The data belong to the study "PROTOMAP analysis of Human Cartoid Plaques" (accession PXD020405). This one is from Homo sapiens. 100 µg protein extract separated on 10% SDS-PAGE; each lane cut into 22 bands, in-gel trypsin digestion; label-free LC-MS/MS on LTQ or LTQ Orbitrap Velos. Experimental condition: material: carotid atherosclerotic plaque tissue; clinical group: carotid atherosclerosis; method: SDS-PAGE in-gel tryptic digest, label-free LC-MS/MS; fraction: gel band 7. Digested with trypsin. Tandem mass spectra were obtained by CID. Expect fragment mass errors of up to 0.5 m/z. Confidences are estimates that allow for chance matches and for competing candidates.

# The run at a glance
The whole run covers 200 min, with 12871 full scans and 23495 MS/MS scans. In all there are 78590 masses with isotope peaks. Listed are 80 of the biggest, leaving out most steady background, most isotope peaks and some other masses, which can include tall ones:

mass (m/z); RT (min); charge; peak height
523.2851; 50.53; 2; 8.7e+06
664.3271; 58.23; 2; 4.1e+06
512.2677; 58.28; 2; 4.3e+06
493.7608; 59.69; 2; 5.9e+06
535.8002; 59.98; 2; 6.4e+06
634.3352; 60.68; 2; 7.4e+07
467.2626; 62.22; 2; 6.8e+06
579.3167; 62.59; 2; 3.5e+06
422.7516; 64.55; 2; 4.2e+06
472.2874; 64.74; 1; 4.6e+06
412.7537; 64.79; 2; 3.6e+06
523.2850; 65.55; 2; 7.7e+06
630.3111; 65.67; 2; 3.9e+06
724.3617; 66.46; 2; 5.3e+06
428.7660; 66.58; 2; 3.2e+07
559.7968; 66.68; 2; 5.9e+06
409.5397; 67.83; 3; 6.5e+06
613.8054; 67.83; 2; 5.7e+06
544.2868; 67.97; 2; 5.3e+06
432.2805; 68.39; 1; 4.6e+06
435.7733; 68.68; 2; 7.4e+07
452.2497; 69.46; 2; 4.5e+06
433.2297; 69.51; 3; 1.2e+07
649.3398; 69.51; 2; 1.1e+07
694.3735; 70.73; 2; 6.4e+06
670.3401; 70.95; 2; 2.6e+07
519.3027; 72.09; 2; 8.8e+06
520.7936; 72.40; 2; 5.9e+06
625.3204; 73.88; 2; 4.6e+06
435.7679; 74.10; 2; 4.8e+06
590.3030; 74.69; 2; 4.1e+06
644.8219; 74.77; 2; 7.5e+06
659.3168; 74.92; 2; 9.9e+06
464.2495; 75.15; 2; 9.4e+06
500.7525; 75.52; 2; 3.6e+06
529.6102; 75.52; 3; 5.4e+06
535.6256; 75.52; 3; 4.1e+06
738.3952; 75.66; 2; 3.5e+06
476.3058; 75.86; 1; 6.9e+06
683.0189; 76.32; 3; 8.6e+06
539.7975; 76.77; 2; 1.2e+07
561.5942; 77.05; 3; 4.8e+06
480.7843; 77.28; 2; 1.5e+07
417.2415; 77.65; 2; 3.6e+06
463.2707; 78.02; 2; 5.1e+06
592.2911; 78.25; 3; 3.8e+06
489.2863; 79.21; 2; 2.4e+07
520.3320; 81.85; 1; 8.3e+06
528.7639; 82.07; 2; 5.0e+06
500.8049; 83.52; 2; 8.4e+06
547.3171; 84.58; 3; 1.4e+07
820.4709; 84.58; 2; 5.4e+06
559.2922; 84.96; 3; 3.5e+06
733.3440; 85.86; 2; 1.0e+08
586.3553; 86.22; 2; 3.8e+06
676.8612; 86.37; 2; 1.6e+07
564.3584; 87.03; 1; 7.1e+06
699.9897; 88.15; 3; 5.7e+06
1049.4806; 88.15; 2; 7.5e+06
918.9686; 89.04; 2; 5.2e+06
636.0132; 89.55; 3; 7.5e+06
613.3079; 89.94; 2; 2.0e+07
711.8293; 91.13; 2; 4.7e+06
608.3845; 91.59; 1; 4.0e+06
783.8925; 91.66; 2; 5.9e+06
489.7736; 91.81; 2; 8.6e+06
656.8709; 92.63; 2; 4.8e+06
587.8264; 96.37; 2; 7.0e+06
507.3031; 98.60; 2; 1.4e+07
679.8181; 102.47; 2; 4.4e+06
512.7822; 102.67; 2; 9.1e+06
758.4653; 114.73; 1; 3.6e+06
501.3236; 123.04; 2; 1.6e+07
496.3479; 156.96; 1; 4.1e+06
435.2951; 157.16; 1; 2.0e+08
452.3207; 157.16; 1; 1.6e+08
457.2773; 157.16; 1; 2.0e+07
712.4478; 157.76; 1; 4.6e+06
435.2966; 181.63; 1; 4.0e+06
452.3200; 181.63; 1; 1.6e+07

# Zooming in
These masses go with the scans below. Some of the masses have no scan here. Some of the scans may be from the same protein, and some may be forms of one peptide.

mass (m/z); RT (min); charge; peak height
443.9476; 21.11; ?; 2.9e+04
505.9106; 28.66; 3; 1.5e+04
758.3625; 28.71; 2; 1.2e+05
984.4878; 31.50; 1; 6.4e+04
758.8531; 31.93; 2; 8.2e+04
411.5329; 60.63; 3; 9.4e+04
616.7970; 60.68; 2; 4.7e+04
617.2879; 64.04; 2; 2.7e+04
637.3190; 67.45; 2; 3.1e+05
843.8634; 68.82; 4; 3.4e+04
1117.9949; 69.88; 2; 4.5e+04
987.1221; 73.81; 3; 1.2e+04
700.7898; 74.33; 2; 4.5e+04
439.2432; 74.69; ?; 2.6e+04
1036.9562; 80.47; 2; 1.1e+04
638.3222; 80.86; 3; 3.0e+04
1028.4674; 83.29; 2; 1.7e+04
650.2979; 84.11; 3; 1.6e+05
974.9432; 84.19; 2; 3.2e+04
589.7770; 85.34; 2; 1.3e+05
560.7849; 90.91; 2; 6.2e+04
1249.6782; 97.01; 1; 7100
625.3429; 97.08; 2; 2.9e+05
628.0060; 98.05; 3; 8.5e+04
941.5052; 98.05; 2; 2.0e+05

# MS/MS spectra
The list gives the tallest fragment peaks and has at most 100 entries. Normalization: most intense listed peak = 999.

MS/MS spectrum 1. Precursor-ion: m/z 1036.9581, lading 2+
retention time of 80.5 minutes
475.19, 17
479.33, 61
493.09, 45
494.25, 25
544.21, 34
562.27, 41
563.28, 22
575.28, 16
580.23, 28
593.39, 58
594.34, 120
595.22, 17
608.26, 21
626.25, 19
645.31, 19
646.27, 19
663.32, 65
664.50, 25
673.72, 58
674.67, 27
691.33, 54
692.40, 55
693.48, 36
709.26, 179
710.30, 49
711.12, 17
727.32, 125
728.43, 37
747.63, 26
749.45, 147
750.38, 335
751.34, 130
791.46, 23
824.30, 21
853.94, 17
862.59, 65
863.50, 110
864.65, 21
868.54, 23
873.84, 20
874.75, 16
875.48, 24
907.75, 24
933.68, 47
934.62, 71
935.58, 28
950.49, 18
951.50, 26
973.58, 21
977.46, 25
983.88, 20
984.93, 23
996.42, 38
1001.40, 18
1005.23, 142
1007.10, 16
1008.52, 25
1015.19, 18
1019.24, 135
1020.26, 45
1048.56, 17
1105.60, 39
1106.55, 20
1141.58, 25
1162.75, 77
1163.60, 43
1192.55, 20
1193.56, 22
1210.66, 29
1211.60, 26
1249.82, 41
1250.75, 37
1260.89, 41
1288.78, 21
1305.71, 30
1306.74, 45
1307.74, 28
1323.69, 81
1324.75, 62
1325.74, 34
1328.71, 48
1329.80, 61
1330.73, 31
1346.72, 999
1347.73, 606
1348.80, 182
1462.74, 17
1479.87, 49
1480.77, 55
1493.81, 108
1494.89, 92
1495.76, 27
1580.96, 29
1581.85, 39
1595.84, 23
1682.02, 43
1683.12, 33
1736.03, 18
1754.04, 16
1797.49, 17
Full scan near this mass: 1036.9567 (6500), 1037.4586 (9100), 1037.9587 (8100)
Suggested sequence: M[+15.9949]EDTSFPSGGN[+0.9840]AIGVNSASSK
Reliability: low, 45%
Close rivals: M[+15.9949]EDTSFPSGGNAIGVN[+0.9840]SASSK - very low, 30%
The doubt is over which residue is modified.
Peak identities under the best match:
* 479.33 = y5
* 593.39 = y6
* 692.40 = y7
* 749.45 = y8
* 862.59 = y9
* 933.68 = y10
* 1105.60 = y12
* 1162.75 = y13
* 1249.82 = y14
* 1346.72 = y15
* 1493.81 = y16
* 1580.96 = y17
* 580.23 = b5
* 727.32 = b6
* 1480.77 = b15
* 1328.71 = y15-H2O
* 1329.80 = y15-NH3
* 475.19 = b4-H2O
* 562.27 = b5-H2O
* 709.26 = b6-H2O
* 950.49 = b9-H2O
* 1193.56 = b12-H2O
* 1462.74 = b15-H2O
* 728.43 = b6 iso1
* 1106.55 = y12 iso1
* 1163.60 = y13 iso1
* 1250.75 = y14 iso1
* 1330.73 = y15-NH3 iso1
* 1347.73 = y15 iso1
* 1494.89 = y16 iso1

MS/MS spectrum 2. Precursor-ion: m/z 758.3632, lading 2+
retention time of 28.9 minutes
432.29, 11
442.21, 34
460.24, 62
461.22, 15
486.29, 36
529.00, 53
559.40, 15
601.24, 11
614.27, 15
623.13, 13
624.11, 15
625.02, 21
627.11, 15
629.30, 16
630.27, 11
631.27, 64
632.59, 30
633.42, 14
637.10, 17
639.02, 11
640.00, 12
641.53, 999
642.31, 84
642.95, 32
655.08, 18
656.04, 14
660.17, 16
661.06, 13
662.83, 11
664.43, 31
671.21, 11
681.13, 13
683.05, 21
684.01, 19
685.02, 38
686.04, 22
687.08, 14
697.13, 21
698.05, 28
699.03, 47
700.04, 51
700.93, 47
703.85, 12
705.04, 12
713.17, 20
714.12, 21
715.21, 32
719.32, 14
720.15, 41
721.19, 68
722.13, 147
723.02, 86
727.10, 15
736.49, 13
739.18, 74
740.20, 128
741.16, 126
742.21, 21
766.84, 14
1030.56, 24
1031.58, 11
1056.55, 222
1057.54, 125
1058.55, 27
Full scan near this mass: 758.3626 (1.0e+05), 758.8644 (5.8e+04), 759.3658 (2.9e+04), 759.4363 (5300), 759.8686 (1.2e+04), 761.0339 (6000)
Suggested sequence: FSPGAPGGSGSQPNQK
Reliability: high, 90%
Peak identities:
* 486.29 = y4
* 1056.55 = y11
* 641.53 = y14++
* 685.02 = y15++
* 460.24 = b5
* 1030.56 = b12
* 442.21 = b5-H2O
* 740.20 = b9-H2O or y7-H2O
* 461.22 = b5 iso1
* 1031.58 = b12 iso1
* 1057.54 = y11 iso1

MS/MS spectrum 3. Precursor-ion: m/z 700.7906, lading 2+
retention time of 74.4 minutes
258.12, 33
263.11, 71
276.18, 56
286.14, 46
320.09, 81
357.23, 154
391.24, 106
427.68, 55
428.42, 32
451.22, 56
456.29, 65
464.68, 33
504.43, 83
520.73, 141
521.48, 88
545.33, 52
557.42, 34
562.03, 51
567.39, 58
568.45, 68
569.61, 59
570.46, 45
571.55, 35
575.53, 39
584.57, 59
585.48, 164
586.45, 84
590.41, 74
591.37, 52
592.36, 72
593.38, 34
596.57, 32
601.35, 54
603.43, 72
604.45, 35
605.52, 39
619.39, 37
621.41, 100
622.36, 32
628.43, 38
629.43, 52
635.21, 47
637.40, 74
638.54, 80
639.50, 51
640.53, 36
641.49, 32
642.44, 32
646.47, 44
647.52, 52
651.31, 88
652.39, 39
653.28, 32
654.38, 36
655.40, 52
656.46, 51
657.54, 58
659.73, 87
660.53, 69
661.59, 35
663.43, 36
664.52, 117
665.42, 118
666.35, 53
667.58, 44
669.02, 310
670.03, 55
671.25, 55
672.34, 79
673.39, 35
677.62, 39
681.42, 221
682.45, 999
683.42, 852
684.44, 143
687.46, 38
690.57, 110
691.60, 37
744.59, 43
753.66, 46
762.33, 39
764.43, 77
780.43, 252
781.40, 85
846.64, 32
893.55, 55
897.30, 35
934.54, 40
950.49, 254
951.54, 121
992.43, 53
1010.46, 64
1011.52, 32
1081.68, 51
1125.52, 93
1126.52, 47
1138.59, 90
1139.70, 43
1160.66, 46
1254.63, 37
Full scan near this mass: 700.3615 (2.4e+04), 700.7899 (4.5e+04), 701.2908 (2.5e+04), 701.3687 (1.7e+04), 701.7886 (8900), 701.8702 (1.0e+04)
Suggested sequence: M[+15.9949]DGMGIEM[+15.9949]IDEK
Reliability: very high, 98%
Peak identities:
* 276.18 = y2
* 391.24 = y3
* 504.43 = y4
* 651.31 = y5
* 780.43 = y6
* 893.55 = y7
* 950.49 = y8
* 1138.59 = y10
* 263.11 = b2
* 320.09 = b3
* 451.22 = b4
* 621.41 = b6
* 897.30 = b8
* 1010.46 = b9
* 1125.52 = b10
* 1254.63 = b11
* 992.43 = b9-H2O
* 622.36 = b6 iso1
* 652.39 = y5 iso1
* 781.40 = y6 iso1
* 951.54 = y8 iso1
* 1011.52 = b9 iso1
* 1126.52 = b10 iso1
* 1139.70 = y10 iso1

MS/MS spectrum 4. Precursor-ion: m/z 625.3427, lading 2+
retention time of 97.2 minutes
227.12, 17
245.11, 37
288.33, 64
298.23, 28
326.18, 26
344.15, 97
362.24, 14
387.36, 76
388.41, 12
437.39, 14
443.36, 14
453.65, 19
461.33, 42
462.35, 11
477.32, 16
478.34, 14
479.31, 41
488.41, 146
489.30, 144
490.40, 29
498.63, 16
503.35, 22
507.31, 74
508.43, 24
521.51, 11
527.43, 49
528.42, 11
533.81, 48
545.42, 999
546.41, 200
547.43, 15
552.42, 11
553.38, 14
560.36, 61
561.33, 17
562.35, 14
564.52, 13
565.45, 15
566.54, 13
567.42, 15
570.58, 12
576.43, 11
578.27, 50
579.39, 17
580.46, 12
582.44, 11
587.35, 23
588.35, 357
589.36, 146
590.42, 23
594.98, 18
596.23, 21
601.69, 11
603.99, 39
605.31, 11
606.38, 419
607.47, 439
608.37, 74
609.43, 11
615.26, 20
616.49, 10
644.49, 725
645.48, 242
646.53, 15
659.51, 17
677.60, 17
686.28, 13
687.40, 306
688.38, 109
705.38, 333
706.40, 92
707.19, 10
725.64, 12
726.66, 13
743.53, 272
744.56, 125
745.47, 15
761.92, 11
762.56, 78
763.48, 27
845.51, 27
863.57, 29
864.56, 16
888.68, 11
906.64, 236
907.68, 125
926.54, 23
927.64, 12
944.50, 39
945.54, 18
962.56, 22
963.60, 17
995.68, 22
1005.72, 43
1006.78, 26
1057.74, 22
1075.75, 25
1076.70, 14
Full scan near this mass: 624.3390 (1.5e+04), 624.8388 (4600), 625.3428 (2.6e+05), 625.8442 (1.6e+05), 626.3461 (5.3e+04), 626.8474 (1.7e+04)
Suggested sequence: EDVYVVGTVLR
Reliability: very high, 99%
Peak identities:
* 288.33 = y2
* 387.36 = y3
* 488.41 = y4
* 545.42 = y5
* 644.49 = y6
* 743.53 = y7
* 906.64 = y8
* 1005.72 = y9
* 503.35 = y9++
* 245.11 = b2
* 344.15 = b3
* 507.31 = b4
* 606.38 = b5
* 705.38 = b6
* 762.56 = b7
* 863.57 = b8
* 962.56 = b9
* 1075.75 = b10
* 527.43 = y5-H2O
* 326.18 = b3-H2O
* 588.35 = b5-H2O
* 687.40 = b6-H2O
* 845.51 = b8-H2O
* 944.50 = b9-H2O
* 1057.74 = b10-H2O
* 479.31 = a4
* 388.41 = y3 iso1
* 508.43 = b4 iso1
* 546.41 = y5 iso1
* 589.36 = b5-H2O iso1
* 645.48 = y6 iso1
* 688.38 = b6-H2O iso1
* 706.40 = b6 iso1
* 744.56 = y7 iso1
* 763.48 = b7 iso1
* 864.56 = b8 iso1
* 907.68 = y8 iso1
* 945.54 = b9-H2O iso1
* 963.60 = b9 iso1
* 1006.78 = y9 iso1
* 1076.70 = b10 iso1

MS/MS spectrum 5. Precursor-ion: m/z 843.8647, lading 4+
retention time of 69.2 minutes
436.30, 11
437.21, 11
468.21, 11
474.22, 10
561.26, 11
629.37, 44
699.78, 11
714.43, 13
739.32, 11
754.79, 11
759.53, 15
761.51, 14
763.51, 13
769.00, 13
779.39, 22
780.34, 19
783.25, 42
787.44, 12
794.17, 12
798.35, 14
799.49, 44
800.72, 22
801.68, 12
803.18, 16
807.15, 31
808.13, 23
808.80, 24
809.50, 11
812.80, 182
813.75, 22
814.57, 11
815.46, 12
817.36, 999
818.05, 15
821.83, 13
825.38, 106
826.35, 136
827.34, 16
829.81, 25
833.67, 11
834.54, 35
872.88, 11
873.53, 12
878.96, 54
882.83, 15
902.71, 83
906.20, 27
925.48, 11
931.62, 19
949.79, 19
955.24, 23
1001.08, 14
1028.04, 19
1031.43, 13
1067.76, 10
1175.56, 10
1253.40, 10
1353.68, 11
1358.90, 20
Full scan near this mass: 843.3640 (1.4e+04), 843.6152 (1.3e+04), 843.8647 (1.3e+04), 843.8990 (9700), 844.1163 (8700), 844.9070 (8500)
Suggested sequence: none found

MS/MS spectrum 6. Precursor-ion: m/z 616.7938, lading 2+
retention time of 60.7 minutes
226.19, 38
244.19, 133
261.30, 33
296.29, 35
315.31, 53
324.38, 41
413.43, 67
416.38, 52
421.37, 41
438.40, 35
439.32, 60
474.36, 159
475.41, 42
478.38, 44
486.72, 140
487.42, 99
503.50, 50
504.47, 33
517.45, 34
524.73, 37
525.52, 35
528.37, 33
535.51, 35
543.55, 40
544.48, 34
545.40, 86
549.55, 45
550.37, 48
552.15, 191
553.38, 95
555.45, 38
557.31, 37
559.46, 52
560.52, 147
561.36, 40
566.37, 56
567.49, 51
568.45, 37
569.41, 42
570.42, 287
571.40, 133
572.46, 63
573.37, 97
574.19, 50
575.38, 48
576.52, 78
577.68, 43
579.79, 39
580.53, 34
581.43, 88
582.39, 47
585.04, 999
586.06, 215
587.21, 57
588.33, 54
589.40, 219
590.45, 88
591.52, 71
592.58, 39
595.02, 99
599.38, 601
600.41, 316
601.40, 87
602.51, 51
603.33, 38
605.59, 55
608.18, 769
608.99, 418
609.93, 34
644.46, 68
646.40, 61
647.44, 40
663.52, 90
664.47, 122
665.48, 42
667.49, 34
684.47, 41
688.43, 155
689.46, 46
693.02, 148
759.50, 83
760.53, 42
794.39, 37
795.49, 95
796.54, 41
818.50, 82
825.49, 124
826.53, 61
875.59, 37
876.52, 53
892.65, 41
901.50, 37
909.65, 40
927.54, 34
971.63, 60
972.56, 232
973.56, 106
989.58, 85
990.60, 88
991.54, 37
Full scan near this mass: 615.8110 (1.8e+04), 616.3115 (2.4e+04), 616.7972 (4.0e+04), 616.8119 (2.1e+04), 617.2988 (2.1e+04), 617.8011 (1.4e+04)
Suggested sequence: LM[+15.9949]FHVDNGAGR
Reliability: very high, 98%
Peak identities:
* 474.36 = y5
* 589.40 = y6
* 688.43 = y7
* 825.49 = y8
* 972.56 = y9
* 486.72 = y9++
* 560.52 = y10++
* 261.30 = b2
* 545.40 = b4
* 644.46 = b5
* 759.50 = b6
* 244.19 = b2-NH3
* 608.18 = precursor-H2O++
* 475.41 = y5 iso1
* 590.45 = y6 iso1
* 689.46 = y7 iso1
* 760.53 = b6 iso1
* 826.53 = y8 iso1
* 973.56 = y9 iso1

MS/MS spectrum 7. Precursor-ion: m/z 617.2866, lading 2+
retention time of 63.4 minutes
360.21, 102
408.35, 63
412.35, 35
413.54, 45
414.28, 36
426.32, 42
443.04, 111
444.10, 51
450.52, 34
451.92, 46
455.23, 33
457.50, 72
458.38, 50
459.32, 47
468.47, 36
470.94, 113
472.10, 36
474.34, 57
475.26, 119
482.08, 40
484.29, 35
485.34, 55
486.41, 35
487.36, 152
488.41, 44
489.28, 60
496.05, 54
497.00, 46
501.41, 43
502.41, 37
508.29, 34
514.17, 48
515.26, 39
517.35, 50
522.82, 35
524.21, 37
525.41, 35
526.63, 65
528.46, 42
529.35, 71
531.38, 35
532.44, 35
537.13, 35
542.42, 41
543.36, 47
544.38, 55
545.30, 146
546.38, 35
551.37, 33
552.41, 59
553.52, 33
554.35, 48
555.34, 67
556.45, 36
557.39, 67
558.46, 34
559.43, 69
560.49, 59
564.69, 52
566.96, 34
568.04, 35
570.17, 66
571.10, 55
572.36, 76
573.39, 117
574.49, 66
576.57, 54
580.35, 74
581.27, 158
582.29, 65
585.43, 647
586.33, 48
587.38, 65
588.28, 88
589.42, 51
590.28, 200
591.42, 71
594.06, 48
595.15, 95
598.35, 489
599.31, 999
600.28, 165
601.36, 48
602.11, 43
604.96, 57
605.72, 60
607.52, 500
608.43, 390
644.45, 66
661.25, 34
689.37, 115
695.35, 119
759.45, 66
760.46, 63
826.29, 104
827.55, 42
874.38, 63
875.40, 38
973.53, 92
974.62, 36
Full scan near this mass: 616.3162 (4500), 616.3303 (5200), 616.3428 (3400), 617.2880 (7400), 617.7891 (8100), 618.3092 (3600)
Against scan 6, this peptide measures about 0.99 Da heavier. Recurring here: scan 6's b4, b5 and b6.
Suggested sequence: LM[+15.9949]FHVDN[+0.9840]GAGR
Reliability: very high, 98%
Peak identities:
* 360.21 = y4
* 475.26 = y5
* 590.28 = y6
* 689.37 = y7
* 826.29 = y8
* 973.53 = y9
* 487.36 = y9++
* 545.30 = b4
* 644.45 = b5
* 759.45 = b6
* 874.38 = b7
* 546.38 = b4 iso1
* 591.42 = y6 iso1
* 875.40 = b7 iso1
* 974.62 = y9 iso1

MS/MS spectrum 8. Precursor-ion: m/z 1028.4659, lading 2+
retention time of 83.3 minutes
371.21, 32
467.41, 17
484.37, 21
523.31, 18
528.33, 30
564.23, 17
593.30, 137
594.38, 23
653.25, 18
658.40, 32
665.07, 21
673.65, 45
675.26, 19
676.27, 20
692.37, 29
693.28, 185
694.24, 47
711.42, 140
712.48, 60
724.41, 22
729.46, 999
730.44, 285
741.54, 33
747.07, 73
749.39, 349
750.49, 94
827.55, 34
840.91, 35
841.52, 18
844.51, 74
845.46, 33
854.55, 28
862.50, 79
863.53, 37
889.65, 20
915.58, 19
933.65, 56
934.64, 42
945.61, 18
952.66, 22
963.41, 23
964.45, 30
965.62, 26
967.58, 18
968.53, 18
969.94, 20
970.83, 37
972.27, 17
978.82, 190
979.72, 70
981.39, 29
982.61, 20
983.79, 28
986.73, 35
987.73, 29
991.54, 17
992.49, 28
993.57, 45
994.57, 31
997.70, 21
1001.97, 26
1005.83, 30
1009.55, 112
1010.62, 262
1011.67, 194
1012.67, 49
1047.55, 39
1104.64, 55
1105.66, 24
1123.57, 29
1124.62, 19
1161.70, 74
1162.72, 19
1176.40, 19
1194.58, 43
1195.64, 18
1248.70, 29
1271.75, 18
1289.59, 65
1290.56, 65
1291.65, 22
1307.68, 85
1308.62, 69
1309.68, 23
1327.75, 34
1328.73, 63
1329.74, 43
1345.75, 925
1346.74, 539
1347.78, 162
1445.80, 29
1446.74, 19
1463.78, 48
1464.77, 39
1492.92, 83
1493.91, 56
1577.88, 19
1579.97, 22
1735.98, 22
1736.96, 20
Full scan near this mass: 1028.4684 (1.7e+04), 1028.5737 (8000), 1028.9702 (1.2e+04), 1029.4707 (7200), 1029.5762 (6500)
Suggested sequence: MEDTSFPSGGNAIGVNSASSK
Reliability: very high, 99%
Peak identities:
* 593.30 = y6
* 692.37 = y7
* 749.39 = y8
* 862.50 = y9
* 933.65 = y10
* 1104.64 = y12
* 1161.70 = y13
* 1248.70 = y14
* 1345.75 = y15
* 1492.92 = y16
* 747.07 = y16++
* 1579.97 = y17
* 711.42 = b6
* 1009.55 = b10
* 1123.57 = b11
* 1194.58 = b12
* 1307.68 = b13
* 1463.78 = b15
* 1577.88 = b16
* 1735.98 = b18
* 844.51 = y9-H2O
* 915.58 = y10-H2O
* 1327.75 = y15-H2O
* 1328.73 = y15-NH3
* 693.28 = b6-H2O
* 1289.59 = b13-H2O
* 1290.56 = b13-NH3
* 1445.80 = b15-H2O
* 594.38 = y6 iso1
* 694.24 = b6-H2O iso1
* 712.48 = b6 iso1
* 750.49 = y8 iso1
* 863.53 = y9 iso1
* 934.64 = y10 iso1
* 1124.62 = b11 iso1
* 1162.72 = y13 iso1
* 1195.64 = b12 iso1
* 1291.65 = b13-NH3 iso1
* 1308.62 = b13 iso1
* 1329.74 = y15-NH3 iso1
* 1346.74 = y15 iso1
* 1464.77 = b15 iso1
* 1493.91 = y16 iso1
* 1736.96 = b18 iso1

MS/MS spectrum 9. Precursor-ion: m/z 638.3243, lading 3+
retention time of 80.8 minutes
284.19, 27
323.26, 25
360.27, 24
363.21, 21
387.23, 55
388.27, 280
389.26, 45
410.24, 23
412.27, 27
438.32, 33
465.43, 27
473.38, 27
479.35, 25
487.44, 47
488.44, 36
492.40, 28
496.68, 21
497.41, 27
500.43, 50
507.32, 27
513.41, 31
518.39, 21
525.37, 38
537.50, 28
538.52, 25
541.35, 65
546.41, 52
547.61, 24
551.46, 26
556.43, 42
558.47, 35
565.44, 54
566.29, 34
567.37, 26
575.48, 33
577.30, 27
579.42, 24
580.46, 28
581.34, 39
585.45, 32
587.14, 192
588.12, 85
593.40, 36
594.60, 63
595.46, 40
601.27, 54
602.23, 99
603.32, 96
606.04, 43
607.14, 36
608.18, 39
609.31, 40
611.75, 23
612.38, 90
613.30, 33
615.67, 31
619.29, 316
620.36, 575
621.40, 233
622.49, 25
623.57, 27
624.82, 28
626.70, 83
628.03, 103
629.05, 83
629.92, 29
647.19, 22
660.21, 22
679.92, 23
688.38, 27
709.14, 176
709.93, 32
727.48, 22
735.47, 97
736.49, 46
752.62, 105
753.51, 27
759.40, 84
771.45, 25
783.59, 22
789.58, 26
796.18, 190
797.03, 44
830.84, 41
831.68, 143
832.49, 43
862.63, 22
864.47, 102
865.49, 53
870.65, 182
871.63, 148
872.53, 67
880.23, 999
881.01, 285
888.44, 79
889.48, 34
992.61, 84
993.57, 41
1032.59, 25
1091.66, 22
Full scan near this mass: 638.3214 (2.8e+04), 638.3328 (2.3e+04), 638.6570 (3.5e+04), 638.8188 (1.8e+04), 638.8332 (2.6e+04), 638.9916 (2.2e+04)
Suggested sequence: GPPASSPAPAPKFS[+79.9663]PVTPK
Reliability: moderate, 80%
Peak identities:
* 541.35 = y5
* 709.14 = y13++
* 752.62 = y14++
* 796.18 = y15++
* 831.68 = y16++
* 880.23 = y17++
* 587.14 = y17+++
* 619.29 = y18+++
* 323.26 = b4
* 410.24 = b5
* 735.47 = b15++

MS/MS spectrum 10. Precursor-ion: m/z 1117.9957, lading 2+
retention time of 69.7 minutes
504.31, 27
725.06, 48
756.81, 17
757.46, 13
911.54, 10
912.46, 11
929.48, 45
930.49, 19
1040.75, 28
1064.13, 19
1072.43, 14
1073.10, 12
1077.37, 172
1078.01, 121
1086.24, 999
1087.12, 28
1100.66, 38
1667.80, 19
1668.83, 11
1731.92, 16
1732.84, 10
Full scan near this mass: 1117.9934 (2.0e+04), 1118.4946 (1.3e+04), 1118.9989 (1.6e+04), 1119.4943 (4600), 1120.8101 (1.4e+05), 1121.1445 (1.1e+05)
Suggested sequence: C[+57.0215]SVC[+57.0215]SEPIM[+15.9949]PEPGRDETVR
Reliability: low, 60%
Peak identities:
* 504.31 = y4
* 929.48 = y8
* 1040.75 = y9-H2O
* 930.49 = y8 iso1

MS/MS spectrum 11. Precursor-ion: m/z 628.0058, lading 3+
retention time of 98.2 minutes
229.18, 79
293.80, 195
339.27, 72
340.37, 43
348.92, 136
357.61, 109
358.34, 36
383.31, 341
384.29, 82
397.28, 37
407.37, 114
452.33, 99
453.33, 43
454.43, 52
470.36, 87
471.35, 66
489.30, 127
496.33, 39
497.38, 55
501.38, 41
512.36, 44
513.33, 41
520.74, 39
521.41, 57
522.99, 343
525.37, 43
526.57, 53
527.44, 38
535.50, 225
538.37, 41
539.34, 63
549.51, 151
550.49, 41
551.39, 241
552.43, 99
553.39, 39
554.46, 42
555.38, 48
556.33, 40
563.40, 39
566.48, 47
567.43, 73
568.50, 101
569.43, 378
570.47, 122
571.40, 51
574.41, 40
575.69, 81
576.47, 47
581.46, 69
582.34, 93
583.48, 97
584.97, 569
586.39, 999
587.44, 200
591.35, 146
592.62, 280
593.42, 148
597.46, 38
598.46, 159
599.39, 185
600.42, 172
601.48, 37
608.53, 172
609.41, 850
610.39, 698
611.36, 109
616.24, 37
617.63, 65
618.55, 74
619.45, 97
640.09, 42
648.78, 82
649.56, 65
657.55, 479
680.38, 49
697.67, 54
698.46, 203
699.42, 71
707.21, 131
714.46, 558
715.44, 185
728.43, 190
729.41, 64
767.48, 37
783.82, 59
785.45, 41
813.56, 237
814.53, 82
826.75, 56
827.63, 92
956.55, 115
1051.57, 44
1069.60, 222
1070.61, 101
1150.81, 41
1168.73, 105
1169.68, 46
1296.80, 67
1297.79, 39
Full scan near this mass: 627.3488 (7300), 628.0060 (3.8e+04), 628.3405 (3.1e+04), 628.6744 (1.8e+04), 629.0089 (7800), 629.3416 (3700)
Suggested sequence: DIKLENLMLDKDGHIK
Reliability: high, 90%
Peak identities:
* 397.28 = y3
* 569.43 = y5
* 707.21 = y12++
* 827.63 = y14++
* 229.18 = b2
* 470.36 = b4
* 599.39 = b5
* 657.55 = b11++
* 551.39 = y5-H2O
* 680.38 = y6-NH3
* 339.27 = b3-H2O
* 452.33 = b4-H2O
* 582.34 = b5-NH3
* 552.43 = y5-H2O iso1
* 570.47 = y5 iso1

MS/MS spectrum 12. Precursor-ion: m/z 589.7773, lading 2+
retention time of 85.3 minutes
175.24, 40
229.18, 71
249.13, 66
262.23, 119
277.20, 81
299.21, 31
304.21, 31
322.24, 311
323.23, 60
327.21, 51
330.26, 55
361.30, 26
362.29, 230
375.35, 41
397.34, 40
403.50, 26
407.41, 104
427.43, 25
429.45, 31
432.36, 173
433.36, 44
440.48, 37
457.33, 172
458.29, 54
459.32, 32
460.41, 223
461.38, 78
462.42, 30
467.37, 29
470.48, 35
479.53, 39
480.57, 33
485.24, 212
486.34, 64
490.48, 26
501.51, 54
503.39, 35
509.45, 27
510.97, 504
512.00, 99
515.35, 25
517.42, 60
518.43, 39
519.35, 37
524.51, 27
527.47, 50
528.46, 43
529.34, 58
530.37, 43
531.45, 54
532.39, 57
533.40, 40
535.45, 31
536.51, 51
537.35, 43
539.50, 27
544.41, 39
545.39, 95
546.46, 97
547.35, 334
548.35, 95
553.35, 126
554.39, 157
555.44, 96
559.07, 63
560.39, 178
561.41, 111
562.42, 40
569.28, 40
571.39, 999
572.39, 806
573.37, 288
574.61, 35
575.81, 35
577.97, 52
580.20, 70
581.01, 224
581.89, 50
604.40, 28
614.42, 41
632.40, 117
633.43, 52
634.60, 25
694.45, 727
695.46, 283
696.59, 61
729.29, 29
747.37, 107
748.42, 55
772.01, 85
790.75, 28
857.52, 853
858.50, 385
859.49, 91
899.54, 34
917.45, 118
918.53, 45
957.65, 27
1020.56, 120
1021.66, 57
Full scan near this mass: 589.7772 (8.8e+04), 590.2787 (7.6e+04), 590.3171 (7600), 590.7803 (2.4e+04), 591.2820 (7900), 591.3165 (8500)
Suggested sequence: TGYYFDGISR
Reliability: very high, 99%
Peak identities:
* 175.24 = y1
* 262.23 = y2
* 375.35 = y3
* 432.36 = y4
* 547.35 = y5
* 694.45 = y6
* 857.52 = y7
* 1020.56 = y8
* 510.97 = y8++
* 322.24 = b3
* 485.24 = b4
* 632.40 = b5
* 747.37 = b6
* 917.45 = b8
* 529.34 = y5-H2O
* 304.21 = b3-H2O
* 614.42 = b5-H2O
* 729.29 = b6-H2O
* 899.54 = b8-H2O
* 457.33 = a4
* 604.40 = a5
* 581.01 = precursor-H2O++
* 433.36 = y4 iso1
* 486.34 = b4 iso1
* 548.35 = y5 iso1
* 633.43 = b5 iso1
* 695.46 = y6 iso1
* 748.42 = b6 iso1
* 858.50 = y7 iso1
* 918.53 = b8 iso1
* 1021.66 = y8 iso1

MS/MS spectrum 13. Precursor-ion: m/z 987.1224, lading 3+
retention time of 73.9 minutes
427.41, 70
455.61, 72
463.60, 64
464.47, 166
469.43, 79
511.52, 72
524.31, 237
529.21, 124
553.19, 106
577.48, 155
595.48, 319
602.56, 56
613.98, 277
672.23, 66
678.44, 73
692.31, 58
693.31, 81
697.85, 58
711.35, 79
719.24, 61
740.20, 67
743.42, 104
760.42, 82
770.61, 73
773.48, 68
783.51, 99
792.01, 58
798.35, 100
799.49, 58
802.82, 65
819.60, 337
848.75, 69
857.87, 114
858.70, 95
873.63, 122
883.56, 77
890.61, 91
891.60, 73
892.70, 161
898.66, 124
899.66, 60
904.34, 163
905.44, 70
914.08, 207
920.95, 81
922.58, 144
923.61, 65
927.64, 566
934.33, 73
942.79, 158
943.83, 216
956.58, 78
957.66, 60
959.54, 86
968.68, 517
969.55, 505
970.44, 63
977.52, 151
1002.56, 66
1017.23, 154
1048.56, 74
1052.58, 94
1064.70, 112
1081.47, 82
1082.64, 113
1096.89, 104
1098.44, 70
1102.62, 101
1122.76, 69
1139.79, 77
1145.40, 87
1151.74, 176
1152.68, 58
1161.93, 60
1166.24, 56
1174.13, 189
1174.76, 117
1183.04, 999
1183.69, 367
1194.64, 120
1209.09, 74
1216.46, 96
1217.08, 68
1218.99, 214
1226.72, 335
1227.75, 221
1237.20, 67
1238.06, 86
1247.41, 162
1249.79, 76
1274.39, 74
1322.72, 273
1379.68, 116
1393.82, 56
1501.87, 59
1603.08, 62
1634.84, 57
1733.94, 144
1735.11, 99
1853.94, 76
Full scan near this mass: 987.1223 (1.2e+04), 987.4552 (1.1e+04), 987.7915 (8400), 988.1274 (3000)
Suggested sequence: GPP[+15.9949]GAAGAP[+15.9949]GPQGFQGPAGEP[+15.9949]GEP[+15.9949]GQTGPAGAR
Reliability: very low, 30%
Peak identities:
* 927.64 = y10
* 464.47 = y10++
* 529.21 = y11++
* 1226.72 = y13
* 613.98 = y13++
* 678.44 = y14++
* 819.60 = y18++
* 883.56 = y19++
* 1098.44 = y23++
* 1183.04 = y25++
* 1218.99 = y26++
* 1247.41 = y27++
* 524.31 = b7
* 595.48 = b8
* 1194.64 = b14
* 1322.72 = b15
* 1379.68 = b16
* 1733.94 = b20
* 1017.23 = b23++
* 1166.24 = b26++
* 1216.46 = b27++
* 1174.13 = y25-H2O++
* 577.48 = b8-H2O
* 943.83 = b22-H2O++
* 1064.70 = b24-H2O++
* 1227.75 = y13 iso1
* 1735.11 = b20 iso1

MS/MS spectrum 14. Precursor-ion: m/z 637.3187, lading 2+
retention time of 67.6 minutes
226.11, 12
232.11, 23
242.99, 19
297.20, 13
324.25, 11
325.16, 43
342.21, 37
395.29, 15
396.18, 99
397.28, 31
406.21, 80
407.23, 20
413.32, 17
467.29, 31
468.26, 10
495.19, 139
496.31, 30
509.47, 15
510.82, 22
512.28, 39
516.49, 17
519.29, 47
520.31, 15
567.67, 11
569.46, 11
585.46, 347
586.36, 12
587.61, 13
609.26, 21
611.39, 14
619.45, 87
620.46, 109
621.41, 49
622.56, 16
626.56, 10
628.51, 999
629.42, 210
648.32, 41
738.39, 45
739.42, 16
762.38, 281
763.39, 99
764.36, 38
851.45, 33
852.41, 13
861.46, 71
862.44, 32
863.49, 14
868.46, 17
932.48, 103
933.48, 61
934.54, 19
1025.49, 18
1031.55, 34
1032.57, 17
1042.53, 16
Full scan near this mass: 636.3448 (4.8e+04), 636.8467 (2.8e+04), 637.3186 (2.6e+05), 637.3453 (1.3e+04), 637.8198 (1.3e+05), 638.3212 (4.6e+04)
Suggested sequence: QNVAVNELC[+71.0371]GR
Reliability: high, 90%
Peak identities:
* 232.11 = y2
* 406.21 = y3
* 519.29 = y4
* 648.32 = y5
* 762.38 = y6
* 861.46 = y7
* 932.48 = y8
* 1031.55 = y9
* 342.21 = b3
* 512.28 = b5
* 1042.53 = b9
* 325.16 = b3-NH3
* 396.18 = b4-NH3
* 495.19 = b5-NH3
* 609.26 = b6-NH3
* 738.39 = b7-NH3
* 851.45 = b8-NH3
* 628.51 = precursor-H2O++
* 397.28 = b4-NH3 iso1
* 407.23 = y3 iso1
* 496.31 = b5-NH3 iso1
* 520.31 = y4 iso1
* 739.42 = b7-NH3 iso1
* 763.39 = y6 iso1
* 852.41 = b8-NH3 iso1
* 862.44 = y7 iso1
* 933.48 = y8 iso1
* 1032.57 = y9 iso1

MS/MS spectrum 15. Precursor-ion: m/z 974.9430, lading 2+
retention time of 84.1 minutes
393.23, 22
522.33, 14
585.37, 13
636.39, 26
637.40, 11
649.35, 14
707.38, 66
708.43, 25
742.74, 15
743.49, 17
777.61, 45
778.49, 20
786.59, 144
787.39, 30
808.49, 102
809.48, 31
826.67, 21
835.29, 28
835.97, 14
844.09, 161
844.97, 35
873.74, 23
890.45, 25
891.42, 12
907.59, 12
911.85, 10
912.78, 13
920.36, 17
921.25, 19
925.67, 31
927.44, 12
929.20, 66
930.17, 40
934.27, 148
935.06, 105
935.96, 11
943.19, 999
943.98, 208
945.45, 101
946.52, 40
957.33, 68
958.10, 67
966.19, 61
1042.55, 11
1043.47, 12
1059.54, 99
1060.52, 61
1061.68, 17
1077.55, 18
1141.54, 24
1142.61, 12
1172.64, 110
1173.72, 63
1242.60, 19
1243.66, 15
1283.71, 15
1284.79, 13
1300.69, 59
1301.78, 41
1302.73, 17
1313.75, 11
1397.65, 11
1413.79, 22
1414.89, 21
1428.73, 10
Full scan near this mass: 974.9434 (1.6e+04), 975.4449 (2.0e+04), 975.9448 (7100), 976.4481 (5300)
Suggested sequence: M[+15.9949]DDSALQLNHTANEFAR
Reliability: very high, 99%
Peak identities:
* 393.23 = y3
* 522.33 = y4
* 636.39 = y5
* 707.38 = y6
* 808.49 = y7
* 945.45 = y8
* 1059.54 = y9
* 1172.64 = y10
* 1300.69 = y11
* 1413.79 = y12
* 786.59 = y14++
* 844.09 = y15++
* 890.45 = b8
* 1141.54 = b10
* 1242.60 = b11
* 966.19 = precursor-H2O++
* 637.40 = y5 iso1
* 708.43 = y6 iso1
* 809.48 = y7 iso1
* 891.42 = b8 iso1
* 946.52 = y8 iso1
* 1060.52 = y9 iso1
* 1142.61 = b10 iso1
* 1173.72 = y10 iso1
* 1243.66 = b11 iso1
* 1301.78 = y11 iso1
* 1414.89 = y12 iso1

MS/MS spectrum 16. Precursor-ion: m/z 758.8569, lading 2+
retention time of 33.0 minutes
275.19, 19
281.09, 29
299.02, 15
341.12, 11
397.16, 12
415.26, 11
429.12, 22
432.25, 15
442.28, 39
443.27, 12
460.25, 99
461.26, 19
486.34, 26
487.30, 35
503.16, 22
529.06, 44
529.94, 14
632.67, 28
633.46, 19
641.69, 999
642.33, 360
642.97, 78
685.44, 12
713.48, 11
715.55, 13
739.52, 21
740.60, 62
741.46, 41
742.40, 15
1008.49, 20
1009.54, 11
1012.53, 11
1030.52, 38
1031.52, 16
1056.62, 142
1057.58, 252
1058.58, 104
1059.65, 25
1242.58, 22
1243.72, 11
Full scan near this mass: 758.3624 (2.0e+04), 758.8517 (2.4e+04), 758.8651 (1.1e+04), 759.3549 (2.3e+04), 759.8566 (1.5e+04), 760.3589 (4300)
Against scan 2, this peptide measures about 0.99 Da heavier. Shared peaks include that scan's b5, b12 and y14++.
Suggested sequence: FSPGAPGGSGSQPN[+0.9840]QK
Reliability: moderate, 80%
Peak identities:
* 275.19 = y2
* 487.30 = y4
* 1057.58 = y11
* 641.69 = y14++
* 460.25 = b5
* 1030.52 = b12
* 1242.58 = b14
* 442.28 = b5-H2O
* 1012.53 = b12-H2O
* 443.27 = b5-H2O iso1
* 461.26 = b5 iso1
* 1031.52 = b12 iso1
* 1058.58 = y11 iso1
* 1243.72 = b14 iso1

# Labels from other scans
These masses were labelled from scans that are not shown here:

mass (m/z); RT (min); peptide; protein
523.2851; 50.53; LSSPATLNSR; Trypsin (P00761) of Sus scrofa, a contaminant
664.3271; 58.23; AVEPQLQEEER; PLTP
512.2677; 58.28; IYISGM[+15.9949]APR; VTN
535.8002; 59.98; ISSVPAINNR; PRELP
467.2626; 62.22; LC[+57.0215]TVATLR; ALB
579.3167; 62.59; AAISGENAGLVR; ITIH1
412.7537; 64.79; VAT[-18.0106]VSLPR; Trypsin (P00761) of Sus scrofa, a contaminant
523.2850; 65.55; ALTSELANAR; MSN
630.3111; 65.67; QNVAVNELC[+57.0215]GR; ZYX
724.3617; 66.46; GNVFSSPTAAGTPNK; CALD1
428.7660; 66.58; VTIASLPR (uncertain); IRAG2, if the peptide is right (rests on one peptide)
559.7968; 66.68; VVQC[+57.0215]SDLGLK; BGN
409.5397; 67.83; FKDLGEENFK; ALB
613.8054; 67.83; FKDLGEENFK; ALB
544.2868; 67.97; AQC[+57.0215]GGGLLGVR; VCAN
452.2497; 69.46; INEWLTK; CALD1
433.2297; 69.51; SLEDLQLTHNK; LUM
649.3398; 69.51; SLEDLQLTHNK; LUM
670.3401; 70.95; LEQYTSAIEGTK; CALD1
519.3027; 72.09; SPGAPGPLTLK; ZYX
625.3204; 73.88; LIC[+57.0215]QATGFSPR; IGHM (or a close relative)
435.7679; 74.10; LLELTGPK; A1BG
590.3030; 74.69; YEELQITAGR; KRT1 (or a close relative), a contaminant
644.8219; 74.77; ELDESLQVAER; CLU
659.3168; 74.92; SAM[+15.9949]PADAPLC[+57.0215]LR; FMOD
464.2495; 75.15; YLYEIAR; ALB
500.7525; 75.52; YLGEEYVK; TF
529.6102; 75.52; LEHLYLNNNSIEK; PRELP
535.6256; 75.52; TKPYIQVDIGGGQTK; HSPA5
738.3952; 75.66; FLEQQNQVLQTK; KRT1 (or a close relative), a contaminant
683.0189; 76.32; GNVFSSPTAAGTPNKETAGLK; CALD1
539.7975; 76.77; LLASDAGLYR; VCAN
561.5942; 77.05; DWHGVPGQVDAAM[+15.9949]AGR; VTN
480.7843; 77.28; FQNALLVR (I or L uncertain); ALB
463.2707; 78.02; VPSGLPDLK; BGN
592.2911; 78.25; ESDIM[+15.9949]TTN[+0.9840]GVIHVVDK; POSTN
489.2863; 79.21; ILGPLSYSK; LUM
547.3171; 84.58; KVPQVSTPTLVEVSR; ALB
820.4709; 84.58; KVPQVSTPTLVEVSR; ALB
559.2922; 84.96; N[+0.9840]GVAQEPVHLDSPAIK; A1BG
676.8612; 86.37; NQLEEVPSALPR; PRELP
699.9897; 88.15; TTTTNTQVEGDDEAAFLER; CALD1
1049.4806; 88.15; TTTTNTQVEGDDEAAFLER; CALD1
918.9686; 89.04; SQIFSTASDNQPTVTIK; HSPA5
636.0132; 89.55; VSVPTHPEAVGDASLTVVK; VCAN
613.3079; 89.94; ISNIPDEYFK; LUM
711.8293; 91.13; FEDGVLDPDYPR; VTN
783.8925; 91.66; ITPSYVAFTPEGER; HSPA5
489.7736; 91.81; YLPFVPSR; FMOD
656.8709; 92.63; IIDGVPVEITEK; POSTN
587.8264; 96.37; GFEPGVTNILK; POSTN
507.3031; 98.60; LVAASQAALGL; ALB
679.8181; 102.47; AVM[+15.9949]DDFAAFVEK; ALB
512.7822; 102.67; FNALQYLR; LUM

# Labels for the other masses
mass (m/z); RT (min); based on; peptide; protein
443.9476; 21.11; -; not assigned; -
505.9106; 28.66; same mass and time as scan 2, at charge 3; FSPGAPGGSGSQPNQK; ZYX
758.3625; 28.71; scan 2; FSPGAPGGSGSQPNQK; ZYX
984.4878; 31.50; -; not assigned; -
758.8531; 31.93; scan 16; FSPGAPGGSGSQPN[+0.9840]QK (uncertain); ZYX, if the peptide is right
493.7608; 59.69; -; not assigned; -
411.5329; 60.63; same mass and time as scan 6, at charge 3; LM[+15.9949]FHVDNGAGR; LAMA2
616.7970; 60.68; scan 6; LM[+15.9949]FHVDNGAGR; LAMA2
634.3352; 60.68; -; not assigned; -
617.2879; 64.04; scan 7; LM[+15.9949]FHVDN[+0.9840]GAGR; LAMA2
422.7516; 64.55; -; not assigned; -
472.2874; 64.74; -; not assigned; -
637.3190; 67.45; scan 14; QNVAVNELC[+71.0371]GR; ZYX
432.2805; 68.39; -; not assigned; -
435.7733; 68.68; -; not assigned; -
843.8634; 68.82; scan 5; not assigned; -
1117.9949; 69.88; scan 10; C[+57.0215]SVC[+57.0215]SEPIM[+15.9949]PEPGRDETVR (uncertain); ZYX, if the peptide is right
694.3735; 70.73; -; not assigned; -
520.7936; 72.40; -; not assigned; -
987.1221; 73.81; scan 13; GPP[+15.9949]GAAGAP[+15.9949]GPQGFQGPAGEP[+15.9949]GEP[+15.9949]GQTGPAGAR (only a guess); COL1A2, if the peptide is right
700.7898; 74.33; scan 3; M[+15.9949]DGMGIEM[+15.9949]IDEK; LAMA2
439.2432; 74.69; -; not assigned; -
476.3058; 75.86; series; likely a PEG-type polymer or detergent, one of a series 44.026 Da apart in neutral mass; -
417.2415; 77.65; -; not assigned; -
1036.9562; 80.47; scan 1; M[+15.9949]EDTSFPSGGN[+0.9840]AIGVNSASSK (only a guess); ENAH, if the peptide is right
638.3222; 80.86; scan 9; GPPASSPAPAPKFS[+79.9663]PVTPK (uncertain); ZYX, if the peptide is right
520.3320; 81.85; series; likely a PEG-type polymer or detergent, one of a series 44.026 Da apart in neutral mass; -
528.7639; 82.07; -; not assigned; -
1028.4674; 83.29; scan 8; MEDTSFPSGGNAIGVNSASSK; ENAH
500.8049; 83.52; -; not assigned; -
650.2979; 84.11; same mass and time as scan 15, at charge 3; M[+15.9949]DDSALQLNHTANEFAR; SNX18
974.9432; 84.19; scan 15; M[+15.9949]DDSALQLNHTANEFAR; SNX18
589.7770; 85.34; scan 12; TGYYFDGISR; FBLN1
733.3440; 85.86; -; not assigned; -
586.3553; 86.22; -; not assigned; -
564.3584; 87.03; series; likely a PEG-type polymer or detergent, one of a series 44.026 Da apart in neutral mass; -
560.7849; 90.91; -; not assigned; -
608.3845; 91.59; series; likely a PEG-type polymer or detergent, one of a series 44.026 Da apart in neutral mass; -
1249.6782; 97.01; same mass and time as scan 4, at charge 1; EDVYVVGTVLR; C4BPA
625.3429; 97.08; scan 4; EDVYVVGTVLR; C4BPA
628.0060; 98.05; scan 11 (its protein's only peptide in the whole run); DIKLENLMLDKDGHIK; AKT2 (or a close relative) (rests on one peptide)
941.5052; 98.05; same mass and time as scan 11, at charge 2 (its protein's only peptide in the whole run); DIKLENLMLDKDGHIK; AKT2 (or a close relative) (rests on one peptide)
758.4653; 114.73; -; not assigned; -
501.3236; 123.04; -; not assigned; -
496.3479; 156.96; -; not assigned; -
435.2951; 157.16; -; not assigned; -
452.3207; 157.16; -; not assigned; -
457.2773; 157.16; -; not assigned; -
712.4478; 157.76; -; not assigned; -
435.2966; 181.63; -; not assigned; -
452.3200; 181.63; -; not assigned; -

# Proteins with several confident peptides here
- Scans 2 and 14: 2 peptides of Zyxin (ZYX, Q15942). These scans cover residues 280-295 and 376-386 of its 572 residues. Scans 9, 10 and 16 may belong here too.
- Scans 3, 6 and 7: 2 peptides of Laminin subunit alpha-2 (LAMA2, P24043). These scans cover residues 2985-3007 of its 3122 residues.